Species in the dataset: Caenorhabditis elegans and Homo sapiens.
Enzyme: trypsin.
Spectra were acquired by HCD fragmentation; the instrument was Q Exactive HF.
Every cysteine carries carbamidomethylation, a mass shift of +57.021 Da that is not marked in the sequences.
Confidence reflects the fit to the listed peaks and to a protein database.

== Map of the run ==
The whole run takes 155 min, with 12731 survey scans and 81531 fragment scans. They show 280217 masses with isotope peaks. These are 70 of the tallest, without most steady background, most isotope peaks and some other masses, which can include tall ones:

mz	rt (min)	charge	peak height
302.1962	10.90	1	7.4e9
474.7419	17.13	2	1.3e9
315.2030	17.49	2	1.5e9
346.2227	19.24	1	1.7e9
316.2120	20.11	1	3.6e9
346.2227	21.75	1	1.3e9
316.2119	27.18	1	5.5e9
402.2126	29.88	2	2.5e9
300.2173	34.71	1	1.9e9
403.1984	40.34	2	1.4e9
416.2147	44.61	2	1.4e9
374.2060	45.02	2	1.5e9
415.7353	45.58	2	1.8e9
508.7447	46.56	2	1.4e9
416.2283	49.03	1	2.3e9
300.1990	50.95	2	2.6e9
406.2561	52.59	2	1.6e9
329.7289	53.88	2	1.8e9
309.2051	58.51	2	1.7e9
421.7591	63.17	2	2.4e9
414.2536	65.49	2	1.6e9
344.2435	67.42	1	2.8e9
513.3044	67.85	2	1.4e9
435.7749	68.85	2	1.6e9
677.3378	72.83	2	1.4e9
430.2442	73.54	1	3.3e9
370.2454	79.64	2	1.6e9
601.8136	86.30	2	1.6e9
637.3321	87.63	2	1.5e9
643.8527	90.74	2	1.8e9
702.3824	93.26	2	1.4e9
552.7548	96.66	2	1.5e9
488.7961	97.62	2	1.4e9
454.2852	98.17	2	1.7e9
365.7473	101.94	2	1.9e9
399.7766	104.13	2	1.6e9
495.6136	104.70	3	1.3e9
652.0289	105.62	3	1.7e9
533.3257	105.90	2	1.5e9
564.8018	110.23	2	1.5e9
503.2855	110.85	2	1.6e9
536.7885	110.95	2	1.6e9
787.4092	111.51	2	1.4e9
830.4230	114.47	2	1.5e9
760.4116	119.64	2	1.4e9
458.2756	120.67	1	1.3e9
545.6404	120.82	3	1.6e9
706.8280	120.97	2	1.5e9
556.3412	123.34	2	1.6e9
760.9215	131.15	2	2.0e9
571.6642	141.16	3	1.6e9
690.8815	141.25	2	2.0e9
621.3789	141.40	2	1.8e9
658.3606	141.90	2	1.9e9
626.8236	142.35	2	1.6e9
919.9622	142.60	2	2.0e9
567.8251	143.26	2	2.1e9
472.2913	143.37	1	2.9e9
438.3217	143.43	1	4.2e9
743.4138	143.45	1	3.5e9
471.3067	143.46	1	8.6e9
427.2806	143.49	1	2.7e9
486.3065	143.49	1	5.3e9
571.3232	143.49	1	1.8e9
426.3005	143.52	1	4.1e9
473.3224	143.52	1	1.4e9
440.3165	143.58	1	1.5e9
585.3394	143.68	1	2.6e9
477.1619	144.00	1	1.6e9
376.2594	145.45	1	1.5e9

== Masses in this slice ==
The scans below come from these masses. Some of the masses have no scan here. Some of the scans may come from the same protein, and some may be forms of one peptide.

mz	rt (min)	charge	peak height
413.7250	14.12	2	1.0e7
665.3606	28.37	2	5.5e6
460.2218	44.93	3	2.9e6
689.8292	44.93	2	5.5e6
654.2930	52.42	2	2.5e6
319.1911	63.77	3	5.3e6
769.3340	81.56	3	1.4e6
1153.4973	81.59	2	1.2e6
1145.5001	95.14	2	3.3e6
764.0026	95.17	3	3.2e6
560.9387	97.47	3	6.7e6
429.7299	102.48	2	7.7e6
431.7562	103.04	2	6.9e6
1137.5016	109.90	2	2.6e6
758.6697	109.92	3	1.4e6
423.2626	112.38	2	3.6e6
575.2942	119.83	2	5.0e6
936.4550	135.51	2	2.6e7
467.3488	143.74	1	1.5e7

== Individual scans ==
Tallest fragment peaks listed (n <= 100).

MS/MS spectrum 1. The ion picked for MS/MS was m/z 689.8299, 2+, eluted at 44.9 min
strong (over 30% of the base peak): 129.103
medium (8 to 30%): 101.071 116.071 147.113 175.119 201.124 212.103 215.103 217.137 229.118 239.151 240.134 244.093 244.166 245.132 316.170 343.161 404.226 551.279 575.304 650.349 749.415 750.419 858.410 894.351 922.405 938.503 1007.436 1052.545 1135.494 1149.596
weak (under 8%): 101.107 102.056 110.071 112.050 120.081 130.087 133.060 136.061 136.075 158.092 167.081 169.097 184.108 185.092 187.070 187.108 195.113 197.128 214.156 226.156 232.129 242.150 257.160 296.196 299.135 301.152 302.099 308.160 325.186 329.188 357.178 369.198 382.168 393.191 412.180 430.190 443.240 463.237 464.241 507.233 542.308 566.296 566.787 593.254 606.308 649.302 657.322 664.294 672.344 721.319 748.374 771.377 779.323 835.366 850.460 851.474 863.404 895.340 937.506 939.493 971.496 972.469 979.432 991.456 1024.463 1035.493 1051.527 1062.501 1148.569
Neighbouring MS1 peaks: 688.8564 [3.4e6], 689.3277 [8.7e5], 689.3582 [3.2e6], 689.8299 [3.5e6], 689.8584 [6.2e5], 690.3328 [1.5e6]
Matched peaks: {"244.166": "y2", "101.071": "Imm-Q", "894.351": "b8", "116.071": "y1", "1135.494": "b10", "1007.436": "b9", "779.323": "b7", "664.294": "b6", "226.156": "y2-H2O", "169.097": "b2-NH3", "102.056": "Imm-E", "593.254": "b5", "301.152": "b3", "136.075": "Imm-Y", "412.180": "b4-H2O", "430.190": "b4", "101.107": "a1"}
Possible sequences:
1. KGDEYADDLQKP (confidence 99%)

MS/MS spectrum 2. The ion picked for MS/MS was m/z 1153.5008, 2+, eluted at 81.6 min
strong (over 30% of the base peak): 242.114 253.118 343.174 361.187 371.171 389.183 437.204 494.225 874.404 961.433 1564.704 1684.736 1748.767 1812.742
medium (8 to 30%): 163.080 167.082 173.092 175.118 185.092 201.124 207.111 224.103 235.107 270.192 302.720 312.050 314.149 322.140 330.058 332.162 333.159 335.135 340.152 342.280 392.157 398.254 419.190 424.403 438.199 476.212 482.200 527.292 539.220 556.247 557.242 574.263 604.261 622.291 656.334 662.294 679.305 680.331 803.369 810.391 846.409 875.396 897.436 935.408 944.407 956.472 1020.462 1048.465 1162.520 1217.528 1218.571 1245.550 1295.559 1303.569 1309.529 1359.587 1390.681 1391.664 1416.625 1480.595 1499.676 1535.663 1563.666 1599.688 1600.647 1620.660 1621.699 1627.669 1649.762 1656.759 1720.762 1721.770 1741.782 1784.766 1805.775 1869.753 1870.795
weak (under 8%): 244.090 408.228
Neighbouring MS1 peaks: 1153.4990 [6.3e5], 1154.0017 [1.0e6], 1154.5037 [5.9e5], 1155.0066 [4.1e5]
Matched peaks: {"494.225": "y5", "437.204": "y4", "1748.767": "b18-CH4SO", "253.118": "y2", "389.183": "internal GPSF", "242.114": "internal GPS", "1684.736": "b17", "961.433": "b8", "874.404": "b7", "1812.742": "b18", "656.334": "b5", "1048.465": "b9", "1627.669": "b16", "1805.775": "b19-CH4SO", "1869.753": "b19", "224.103": "internal GPS-H2O", "527.292": "b4", "803.369": "b6", "1480.595": "b15", "476.212": "y5-H2O", "185.092": "internal PS", "1162.520": "b11", "235.107": "y2-H2O", "897.436": "b8-CH4SO", "1309.529": "b12", "1245.550": "b12-CH4SO", "846.409": "a7", "398.254": "b3", "314.149": "internal PSF-H2O", "679.305": "y7", "322.140": "y3-H2O", "1599.688": "a16", "167.082": "internal PS-H2O", "332.162": "internal PSF", "1784.766": "a18", "935.408": "b19^2", "1359.587": "b14-CH4SO", "270.192": "b2", "419.190": "y4-H2O", "622.291": "y6", "944.407": "b8-NH3", "340.152": "y3", "604.261": "y6-H2O"}
Possible sequences:
1. RLQEEM(+15.99)ASSGGM(+15.99)GGGFGQGPSFS (confidence 99%)

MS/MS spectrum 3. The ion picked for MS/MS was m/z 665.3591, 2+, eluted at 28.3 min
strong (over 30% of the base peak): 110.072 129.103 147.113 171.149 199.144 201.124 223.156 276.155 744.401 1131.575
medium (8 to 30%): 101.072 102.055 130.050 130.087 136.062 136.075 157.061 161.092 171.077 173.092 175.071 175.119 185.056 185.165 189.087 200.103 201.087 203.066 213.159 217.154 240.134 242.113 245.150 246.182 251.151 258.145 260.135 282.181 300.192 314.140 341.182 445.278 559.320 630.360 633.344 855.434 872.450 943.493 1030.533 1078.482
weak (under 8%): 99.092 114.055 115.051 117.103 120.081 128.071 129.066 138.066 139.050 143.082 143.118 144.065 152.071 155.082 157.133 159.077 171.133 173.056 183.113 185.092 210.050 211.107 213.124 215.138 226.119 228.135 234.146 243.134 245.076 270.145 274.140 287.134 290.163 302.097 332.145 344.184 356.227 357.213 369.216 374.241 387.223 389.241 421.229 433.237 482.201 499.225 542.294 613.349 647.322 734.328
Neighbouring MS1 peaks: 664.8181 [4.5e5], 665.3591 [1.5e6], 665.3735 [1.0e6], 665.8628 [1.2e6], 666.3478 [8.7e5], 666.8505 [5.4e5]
Matched peaks: {"171.149": "a2", "199.144": "b2", "147.113": "y1", "129.103": "y1-H2O", "744.401": "y7", "1131.575": "y11", "130.087": "y1-NH3", "559.320": "y5", "101.072": "Imm-Q", "1030.533": "y10", "943.493": "y9", "630.360": "y6", "855.434": "y8-NH3", "246.182": "y2", "300.192": "b3", "445.278": "y4", "282.181": "b3-H2O", "369.216": "b4-H2O", "374.241": "y3", "356.227": "y3-H2O", "357.213": "y3-NH3", "287.134": "internal SAQ", "542.294": "y5-NH3", "387.223": "b4"}
Possible sequences:
1. VVTSAQNANAQVK (confidence 99%)

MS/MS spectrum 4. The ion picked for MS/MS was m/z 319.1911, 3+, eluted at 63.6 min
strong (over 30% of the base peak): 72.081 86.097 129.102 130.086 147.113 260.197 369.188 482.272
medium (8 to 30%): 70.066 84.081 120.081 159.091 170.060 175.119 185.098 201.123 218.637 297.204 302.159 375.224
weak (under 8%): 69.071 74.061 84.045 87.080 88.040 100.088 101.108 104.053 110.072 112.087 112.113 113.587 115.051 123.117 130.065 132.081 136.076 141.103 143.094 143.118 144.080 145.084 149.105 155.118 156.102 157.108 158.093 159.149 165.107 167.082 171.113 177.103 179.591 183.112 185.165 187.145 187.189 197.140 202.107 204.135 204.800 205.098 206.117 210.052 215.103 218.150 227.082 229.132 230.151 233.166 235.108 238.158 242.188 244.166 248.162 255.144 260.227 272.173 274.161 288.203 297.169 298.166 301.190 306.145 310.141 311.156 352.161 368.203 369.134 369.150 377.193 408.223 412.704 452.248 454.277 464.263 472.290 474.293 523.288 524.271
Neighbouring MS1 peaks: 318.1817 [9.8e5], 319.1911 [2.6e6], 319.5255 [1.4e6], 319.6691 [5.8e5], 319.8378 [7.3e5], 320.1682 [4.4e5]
Matched peaks: no ion series assigned
Possible sequences: no peptide assigned

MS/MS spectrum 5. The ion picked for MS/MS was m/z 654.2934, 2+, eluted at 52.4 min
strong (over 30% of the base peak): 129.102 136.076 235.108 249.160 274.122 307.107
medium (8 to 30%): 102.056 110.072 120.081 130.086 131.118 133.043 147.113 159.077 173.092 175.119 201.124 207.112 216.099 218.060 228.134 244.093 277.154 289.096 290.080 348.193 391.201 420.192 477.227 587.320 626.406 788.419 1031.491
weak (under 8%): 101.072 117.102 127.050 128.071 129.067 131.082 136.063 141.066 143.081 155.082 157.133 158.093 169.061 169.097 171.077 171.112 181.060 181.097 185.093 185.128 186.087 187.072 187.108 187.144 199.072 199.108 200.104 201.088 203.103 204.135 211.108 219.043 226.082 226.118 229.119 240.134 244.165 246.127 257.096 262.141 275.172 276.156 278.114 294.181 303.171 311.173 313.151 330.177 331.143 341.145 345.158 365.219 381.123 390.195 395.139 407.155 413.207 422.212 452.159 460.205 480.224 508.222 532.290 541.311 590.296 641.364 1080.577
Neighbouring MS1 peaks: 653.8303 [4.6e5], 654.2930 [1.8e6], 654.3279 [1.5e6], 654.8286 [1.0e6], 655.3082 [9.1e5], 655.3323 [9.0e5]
Matched peaks: no ion series assigned
Possible sequences: no peptide assigned

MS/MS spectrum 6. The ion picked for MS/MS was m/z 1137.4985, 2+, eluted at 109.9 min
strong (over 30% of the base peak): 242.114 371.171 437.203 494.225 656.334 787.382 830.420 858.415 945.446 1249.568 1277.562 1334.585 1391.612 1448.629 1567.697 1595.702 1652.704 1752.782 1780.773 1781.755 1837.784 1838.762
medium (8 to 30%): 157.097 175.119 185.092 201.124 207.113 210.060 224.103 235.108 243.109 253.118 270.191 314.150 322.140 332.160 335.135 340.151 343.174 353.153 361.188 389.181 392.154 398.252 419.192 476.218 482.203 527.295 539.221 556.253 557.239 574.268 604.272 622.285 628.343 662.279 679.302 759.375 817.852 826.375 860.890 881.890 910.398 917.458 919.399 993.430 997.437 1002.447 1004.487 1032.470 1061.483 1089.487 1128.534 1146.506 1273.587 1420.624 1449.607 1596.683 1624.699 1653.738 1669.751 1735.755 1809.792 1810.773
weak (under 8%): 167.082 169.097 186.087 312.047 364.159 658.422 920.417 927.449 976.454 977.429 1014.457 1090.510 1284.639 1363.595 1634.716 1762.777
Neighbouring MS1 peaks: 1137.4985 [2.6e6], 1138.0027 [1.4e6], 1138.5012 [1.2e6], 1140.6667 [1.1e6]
Relative to scan 2, this peptide measures about 32.00 Da lighter. Recurring here: that scan's b4, b5, y2, y3, y4, y5, y6 and y7. Moved by the same mass, divided by the ion's charge: scan 2's b17 to 1652.704, b18 to 1780.773, b19 to 1837.784, b19^2 to 919.399.
Matched peaks: {"1780.773": "b18", "1752.782": "a18", "494.225": "y5", "1567.697": "a16", "1837.784": "b19", "437.203": "y4", "1448.629": "b15", "1595.702": "b16", "1249.568": "a12", "1277.562": "b12", "858.415": "b7", "1652.704": "b17", "656.334": "b5", "787.382": "b6", "242.114": "internal GPS", "1334.585": "b13", "830.420": "a7", "1391.612": "b14", "945.446": "b8", "389.181": "internal GPSF", "1032.470": "b9", "1089.487": "b10", "253.118": "y2", "1809.792": "a19", "476.218": "y5-H2O", "527.295": "b4", "185.092": "internal PS", "224.103": "internal GPS-H2O", "235.108": "y2-H2O", "1146.506": "b11", "679.302": "y7", "314.150": "internal PSF-H2O", "398.252": "b3", "322.140": "y3-H2O", "1004.487": "a9", "604.272": "y6-H2O", "910.398": "b19-H2O^2", "622.285": "y6", "1420.624": "a15", "997.437": "y11", "662.279": "y7-NH3", "270.191": "b2", "628.343": "a5", "157.097": "internal PS-CO", "1002.447": "b21-H2O^2", "243.109": "internal GQG", "919.399": "b19^2", "826.375": "y8", "332.160": "internal PSF", "881.890": "b18-H2O^2", "817.852": "b17-H2O^2", "340.151": "y3", "419.192": "y4-H2O", "1762.777": "b18-H2O", "167.082": "internal PS-H2O", "1634.716": "b17-H2O", "1014.457": "b9-H2O", "927.449": "b8-H2O", "186.087": "internal GQ"}
Possible sequences:
1. RLQEEMASSGGMGGGFGQGPSFS (confidence 99%)

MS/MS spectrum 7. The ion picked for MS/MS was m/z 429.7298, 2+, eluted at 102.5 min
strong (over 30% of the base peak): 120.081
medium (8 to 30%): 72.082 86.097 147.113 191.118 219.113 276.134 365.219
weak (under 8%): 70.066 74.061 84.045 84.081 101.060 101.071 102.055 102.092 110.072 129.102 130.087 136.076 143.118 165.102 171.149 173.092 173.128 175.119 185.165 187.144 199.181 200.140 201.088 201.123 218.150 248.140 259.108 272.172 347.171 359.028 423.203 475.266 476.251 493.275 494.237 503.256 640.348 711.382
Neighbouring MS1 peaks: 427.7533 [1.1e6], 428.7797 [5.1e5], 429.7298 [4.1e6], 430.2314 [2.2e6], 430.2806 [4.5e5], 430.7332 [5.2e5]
Matched peaks: {"120.081": "Imm-F", "191.118": "a2", "276.134": "internal FQ", "365.219": "y3", "219.113": "b2", "147.113": "y1", "640.348": "y5", "129.102": "y1-H2O", "347.171": "internal AFQ", "218.150": "y2", "711.382": "y6", "130.087": "y1-NH3", "84.081": "Imm-K-NH3", "101.071": "Imm-Q", "476.251": "y4-NH3", "201.123": "y2-NH3", "423.203": "internal FQF", "494.237": "b4", "493.275": "y4", "84.045": "Imm-Q-NH3", "475.266": "y4-H2O", "248.140": "internal FQ-CO", "200.140": "y2-H2O"}
Possible sequences:
1. FAFQFAK (confidence 99%)

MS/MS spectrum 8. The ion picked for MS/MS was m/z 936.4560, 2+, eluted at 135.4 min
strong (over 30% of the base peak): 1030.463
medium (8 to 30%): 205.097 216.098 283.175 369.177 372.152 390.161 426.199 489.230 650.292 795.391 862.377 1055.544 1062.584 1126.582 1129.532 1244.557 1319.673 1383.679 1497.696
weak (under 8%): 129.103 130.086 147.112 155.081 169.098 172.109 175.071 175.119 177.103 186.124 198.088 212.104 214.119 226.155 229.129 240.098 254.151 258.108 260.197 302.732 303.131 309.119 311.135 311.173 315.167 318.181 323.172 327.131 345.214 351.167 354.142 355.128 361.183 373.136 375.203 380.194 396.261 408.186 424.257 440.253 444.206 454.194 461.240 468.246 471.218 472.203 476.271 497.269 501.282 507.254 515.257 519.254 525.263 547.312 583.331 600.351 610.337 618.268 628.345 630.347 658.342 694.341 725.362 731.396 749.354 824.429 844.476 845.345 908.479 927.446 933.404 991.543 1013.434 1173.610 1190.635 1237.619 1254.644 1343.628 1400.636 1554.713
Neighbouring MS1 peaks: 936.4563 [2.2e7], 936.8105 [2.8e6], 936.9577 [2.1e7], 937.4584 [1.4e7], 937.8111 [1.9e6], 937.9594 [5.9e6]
Matched peaks: no ion series assigned
Possible sequences: no peptide assigned

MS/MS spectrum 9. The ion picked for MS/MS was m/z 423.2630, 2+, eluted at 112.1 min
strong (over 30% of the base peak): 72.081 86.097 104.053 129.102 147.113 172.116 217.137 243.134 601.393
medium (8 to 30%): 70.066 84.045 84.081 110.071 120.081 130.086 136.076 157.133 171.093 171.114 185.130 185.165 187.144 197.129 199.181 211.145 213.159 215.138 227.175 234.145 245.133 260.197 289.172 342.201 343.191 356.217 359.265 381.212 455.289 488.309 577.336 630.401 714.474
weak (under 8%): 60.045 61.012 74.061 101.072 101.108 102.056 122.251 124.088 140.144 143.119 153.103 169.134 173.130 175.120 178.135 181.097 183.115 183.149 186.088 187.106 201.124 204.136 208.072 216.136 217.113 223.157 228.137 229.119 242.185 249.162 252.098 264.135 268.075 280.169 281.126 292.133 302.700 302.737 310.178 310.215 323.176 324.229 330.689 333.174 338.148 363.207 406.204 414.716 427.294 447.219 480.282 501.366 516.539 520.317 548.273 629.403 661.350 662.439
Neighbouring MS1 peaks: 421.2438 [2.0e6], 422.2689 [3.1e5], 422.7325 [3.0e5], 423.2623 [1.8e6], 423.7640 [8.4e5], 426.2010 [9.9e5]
Matched peaks: {"217.137": "a2", "86.097": "Imm-L/I", "104.053": "Imm-M", "147.113": "y1", "129.102": "y1-H2O", "601.393": "y5", "72.081": "Imm-V", "342.201": "internal LEV", "84.081": "Imm-K-NH3", "260.197": "y2", "130.086": "y1-NH3", "356.217": "internal LLE", "714.474": "y6", "359.265": "y3", "84.045": "Imm-E-H2O", "488.309": "y4", "245.133": "b2", "455.289": "internal LLEV", "102.056": "Imm-E", "242.185": "y2-H2O", "101.108": "Imm-K"}
Possible sequences:
1. MLLEVLK (confidence 90%)

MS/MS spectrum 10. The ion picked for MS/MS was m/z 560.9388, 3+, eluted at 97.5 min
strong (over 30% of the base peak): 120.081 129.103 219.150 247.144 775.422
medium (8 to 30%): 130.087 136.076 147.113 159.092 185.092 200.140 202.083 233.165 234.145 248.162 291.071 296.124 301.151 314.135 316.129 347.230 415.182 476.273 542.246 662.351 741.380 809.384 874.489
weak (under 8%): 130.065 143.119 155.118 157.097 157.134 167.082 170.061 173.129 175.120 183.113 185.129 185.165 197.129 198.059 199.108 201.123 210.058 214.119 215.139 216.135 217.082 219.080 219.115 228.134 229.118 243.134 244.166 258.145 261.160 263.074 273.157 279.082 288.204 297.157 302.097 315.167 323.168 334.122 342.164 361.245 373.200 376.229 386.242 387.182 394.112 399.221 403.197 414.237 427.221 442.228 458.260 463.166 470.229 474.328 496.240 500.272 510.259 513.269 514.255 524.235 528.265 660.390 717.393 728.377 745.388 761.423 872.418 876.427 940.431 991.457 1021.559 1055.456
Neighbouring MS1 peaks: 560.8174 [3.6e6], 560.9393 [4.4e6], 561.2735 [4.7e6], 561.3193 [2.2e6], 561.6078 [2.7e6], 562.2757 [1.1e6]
Matched peaks: {"129.103": "y1-H2O", "662.351": "y5", "234.145": "y2", "147.113": "y1", "347.230": "y3", "542.246": "internal PSEID", "200.140": "b2", "314.135": "internal PSE", "159.092": "Imm-W", "130.087": "y1-NH3", "741.380": "b7", "476.273": "y4", "296.124": "internal PSE-H2O", "809.384": "y6", "496.240": "b5-NH3", "745.388": "y6-CH4SO", "427.221": "internal PSEI", "513.269": "b5", "872.418": "b8", "183.113": "b2-NH3", "458.260": "y4-H2O", "216.135": "y2-H2O", "991.457": "y8-CH4SO", "323.168": "y5-NH3^2", "876.427": "y7-CH4SO", "1055.456": "y8", "463.166": "internal M(+15.99)WE", "940.431": "y7", "394.112": "internal DMM(+15.99)", "442.228": "internal KPSE"}
Possible sequences:
1. AKPSEIDMM(+15.99)WELSK (confidence 99%)

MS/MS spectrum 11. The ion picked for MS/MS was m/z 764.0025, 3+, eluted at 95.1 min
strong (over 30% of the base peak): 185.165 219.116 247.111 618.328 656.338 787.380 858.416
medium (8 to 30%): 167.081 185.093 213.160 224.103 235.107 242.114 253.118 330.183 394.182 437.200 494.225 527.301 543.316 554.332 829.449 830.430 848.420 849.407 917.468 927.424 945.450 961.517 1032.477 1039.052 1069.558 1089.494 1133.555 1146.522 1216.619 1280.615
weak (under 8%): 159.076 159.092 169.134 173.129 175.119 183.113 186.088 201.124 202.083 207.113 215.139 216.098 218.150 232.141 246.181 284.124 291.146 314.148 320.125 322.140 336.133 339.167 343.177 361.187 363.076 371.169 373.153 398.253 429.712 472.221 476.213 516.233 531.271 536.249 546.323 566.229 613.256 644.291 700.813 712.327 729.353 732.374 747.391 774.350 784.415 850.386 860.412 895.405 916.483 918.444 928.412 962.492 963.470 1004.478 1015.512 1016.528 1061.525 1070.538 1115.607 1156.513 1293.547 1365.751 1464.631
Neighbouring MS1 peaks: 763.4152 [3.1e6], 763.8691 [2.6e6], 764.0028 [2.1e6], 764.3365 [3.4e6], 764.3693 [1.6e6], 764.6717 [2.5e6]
Against scan 2, this peptide measures about 16.00 Da lighter. Shared peaks include that scan's b3, b4, b5, y2, y4 and y5. Moved by the same mass: scan 2's b6 to 787.380, b7 to 858.416, b8 to 945.450, b9 to 1032.477, b11 to 1146.522.
Matched peaks: {"858.416": "b7", "787.380": "b6", "656.338": "b5", "945.450": "b8", "253.118": "y2", "1146.522": "b11", "224.103": "internal GPS-H2O", "494.225": "y5", "1032.477": "b9", "437.200": "y4", "242.114": "internal GPS", "1089.494": "b10", "527.301": "b4", "235.107": "y2-H2O", "429.712": "b7^2", "476.213": "y5-H2O", "398.253": "b3", "1004.478": "a9", "1293.547": "b12", "322.140": "y3-H2O", "536.249": "b10-H2O^2", "928.412": "b8-NH3", "202.083": "internal SGG", "1464.631": "b15"}
Possible sequences:
1. RLQEEMASSGGM(+15.99)GGGFGQGPSFS (confidence 99%)

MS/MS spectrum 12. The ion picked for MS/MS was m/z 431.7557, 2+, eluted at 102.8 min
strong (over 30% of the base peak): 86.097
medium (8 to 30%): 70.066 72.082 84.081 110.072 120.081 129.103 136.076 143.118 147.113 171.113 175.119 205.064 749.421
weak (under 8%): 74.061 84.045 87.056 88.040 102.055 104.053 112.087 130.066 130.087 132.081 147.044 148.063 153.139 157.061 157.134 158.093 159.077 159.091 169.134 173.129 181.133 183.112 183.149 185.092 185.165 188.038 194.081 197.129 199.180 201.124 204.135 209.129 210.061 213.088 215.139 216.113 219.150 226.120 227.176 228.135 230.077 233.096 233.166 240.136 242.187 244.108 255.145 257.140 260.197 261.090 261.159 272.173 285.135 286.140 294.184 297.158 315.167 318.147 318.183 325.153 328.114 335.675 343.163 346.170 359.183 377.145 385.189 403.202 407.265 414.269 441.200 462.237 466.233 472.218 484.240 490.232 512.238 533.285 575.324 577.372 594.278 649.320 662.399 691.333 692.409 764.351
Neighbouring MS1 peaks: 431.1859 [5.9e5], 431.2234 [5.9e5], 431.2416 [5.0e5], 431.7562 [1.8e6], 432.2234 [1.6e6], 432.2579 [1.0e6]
Matched peaks: {"86.097": "Imm-L/I", "120.081": "Imm-F", "143.118": "a2", "147.113": "y1", "129.103": "y1-H2O", "749.421": "y7", "84.081": "Imm-K-NH3", "171.113": "b2", "260.197": "y2", "130.087": "y1-NH3", "407.265": "y3", "286.140": "b3", "577.372": "y5", "343.163": "b4", "318.183": "internal GLF", "261.159": "internal LF", "233.166": "internal LF-CO", "315.167": "a4", "88.040": "Imm-D", "242.187": "y2-H2O", "230.077": "internal GDG", "325.153": "b4-H2O"}
Possible sequences:
1. LGDGLFLK (confidence 99%)

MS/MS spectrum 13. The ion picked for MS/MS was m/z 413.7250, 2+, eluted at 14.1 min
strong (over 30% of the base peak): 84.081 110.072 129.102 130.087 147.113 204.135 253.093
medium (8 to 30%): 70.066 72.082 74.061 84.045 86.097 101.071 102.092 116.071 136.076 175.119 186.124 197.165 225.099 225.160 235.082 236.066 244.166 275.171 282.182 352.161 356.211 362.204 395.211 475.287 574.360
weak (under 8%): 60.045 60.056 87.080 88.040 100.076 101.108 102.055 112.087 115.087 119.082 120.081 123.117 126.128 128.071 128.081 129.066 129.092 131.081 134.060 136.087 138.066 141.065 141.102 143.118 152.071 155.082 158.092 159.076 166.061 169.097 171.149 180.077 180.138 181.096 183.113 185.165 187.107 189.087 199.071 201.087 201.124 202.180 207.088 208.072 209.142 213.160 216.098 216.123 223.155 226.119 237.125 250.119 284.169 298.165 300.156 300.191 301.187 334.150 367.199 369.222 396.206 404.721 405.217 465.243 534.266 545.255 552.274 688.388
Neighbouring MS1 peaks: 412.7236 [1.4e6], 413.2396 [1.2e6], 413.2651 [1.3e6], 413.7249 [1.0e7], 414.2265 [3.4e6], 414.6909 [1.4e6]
Matched peaks: {"253.093": "b2", "129.102": "y1-H2O", "84.081": "Imm-K-NH3", "110.072": "Imm-H", "147.113": "y1", "204.135": "y2", "130.087": "y1-NH3", "352.161": "b3", "225.099": "a2", "475.287": "y5", "362.204": "y4", "86.097": "Imm-L/I", "275.171": "y3", "574.360": "y6", "72.082": "Imm-V", "186.124": "y2-H2O", "235.082": "b2-H2O", "356.211": "y7^2", "101.071": "internal AG-CO", "282.182": "internal VLS-H2O", "334.150": "b3-H2O", "404.721": "parent-H2O^2", "159.076": "internal SA", "183.113": "internal LS-H2O", "465.243": "b4", "187.107": "y2-NH3", "101.108": "Imm-K", "201.124": "internal LS", "534.266": "b5-H2O", "131.081": "internal SA-CO", "213.160": "internal VL", "185.165": "internal VL-CO", "129.066": "internal AG", "300.191": "internal VLS", "216.098": "internal SAG", "60.045": "Imm-S", "552.274": "b5", "88.040": "a1", "141.065": "internal SA-H2O"}
Possible sequences:
1. DHVLSAGK (confidence 99%)

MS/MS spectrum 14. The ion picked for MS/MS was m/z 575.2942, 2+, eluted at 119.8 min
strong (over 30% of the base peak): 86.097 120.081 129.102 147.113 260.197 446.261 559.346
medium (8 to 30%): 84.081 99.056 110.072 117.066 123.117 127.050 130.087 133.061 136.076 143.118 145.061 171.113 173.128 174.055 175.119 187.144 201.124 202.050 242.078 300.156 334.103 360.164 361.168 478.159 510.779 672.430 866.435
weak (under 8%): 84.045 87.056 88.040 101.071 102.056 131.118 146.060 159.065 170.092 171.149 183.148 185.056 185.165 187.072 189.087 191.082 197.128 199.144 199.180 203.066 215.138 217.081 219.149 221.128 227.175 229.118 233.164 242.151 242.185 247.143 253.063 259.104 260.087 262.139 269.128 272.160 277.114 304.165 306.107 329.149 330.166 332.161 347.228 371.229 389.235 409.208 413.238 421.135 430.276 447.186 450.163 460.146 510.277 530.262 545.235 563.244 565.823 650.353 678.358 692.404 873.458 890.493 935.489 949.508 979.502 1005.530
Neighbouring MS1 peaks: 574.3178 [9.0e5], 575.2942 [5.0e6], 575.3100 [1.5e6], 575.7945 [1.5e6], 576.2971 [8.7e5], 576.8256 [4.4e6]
Matched peaks: {"86.097": "Imm-L/I", "147.113": "y1", "559.346": "y5", "446.261": "y4", "260.197": "y2", "129.102": "y1-H2O", "130.087": "y1-NH3", "300.156": "internal LGE", "672.430": "y6", "84.081": "Imm-K-NH3", "117.066": "a2", "145.061": "b2", "242.078": "b3-H2O", "127.050": "b2-H2O", "478.159": "b4", "88.040": "Imm-D", "1005.530": "y8", "84.045": "Imm-E-H2O", "447.186": "internal DW(+31.99)I", "102.056": "Imm-E", "242.185": "y2-H2O", "260.087": "b3", "421.135": "internal SDW(+31.99)", "413.238": "internal ILGE", "460.146": "b4-H2O", "890.493": "y7", "371.229": "y3-H2O", "450.163": "a4"}
Possible sequences:
1. GSDW(+31.99)ILGELK (confidence 90%)

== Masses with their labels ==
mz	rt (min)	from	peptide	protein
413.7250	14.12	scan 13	DHVLSAGK	WD_REPEATS_REGION domain-containing protein (O62477)
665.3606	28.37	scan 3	VVTSAQNANAQVK	nuo-1
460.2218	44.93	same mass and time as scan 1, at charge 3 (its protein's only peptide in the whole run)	KGDEYADDLQKP	F13C5.5 (rests on one peptide)
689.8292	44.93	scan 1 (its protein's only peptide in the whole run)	KGDEYADDLQKP	F13C5.5 (rests on one peptide)
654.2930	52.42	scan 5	unknown	-
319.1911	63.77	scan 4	unknown	-
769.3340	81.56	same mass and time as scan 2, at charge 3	RLQEEM(+15.99)ASSGGM(+15.99)GGGFGQGPSFS	tin-13
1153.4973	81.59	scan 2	RLQEEM(+15.99)ASSGGM(+15.99)GGGFGQGPSFS	tin-13
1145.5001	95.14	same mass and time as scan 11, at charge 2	RLQEEMASSGGM(+15.99)GGGFGQGPSFS	tin-13
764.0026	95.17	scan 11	RLQEEMASSGGM(+15.99)GGGFGQGPSFS	tin-13
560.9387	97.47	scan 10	AKPSEIDMM(+15.99)WELSK	nuo-1
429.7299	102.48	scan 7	FAFQFAK	idhg-1
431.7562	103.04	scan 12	LGDGLFLK	idhg-1
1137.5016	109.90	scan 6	RLQEEMASSGGMGGGFGQGPSFS	tin-13
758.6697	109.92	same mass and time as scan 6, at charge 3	RLQEEMASSGGMGGGFGQGPSFS	tin-13
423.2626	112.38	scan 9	MLLEVLK	WD_REPEATS_REGION domain-containing protein (O62477)
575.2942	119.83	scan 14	GSDW(+31.99)ILGELK	nuo-1
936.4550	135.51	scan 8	unknown	-
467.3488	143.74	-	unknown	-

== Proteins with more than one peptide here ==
- Scans 3, 10 and 14: 3 peptides of NADH dehydrogenase [ubiquinone] flavoprotein 1, mitochondrial (nuo-1, Q17880). These scans cover residues 25-37, 83-92 and 415-428 of its 479 residues.
- Scans 7 and 12: 2 peptides of Isocitrate dehydrogenase [NAD] subunit, mitochondrial (idhg-1, Q20049). These scans cover residues 204-210 and 228-235 of its 396 residues.
- Scans 9 and 13: 2 peptides of WD_REPEATS_REGION domain-containing protein (CELE_Y45F10D.7, O62477). These scans cover residues 332-339 and 845-851 of its 924 residues.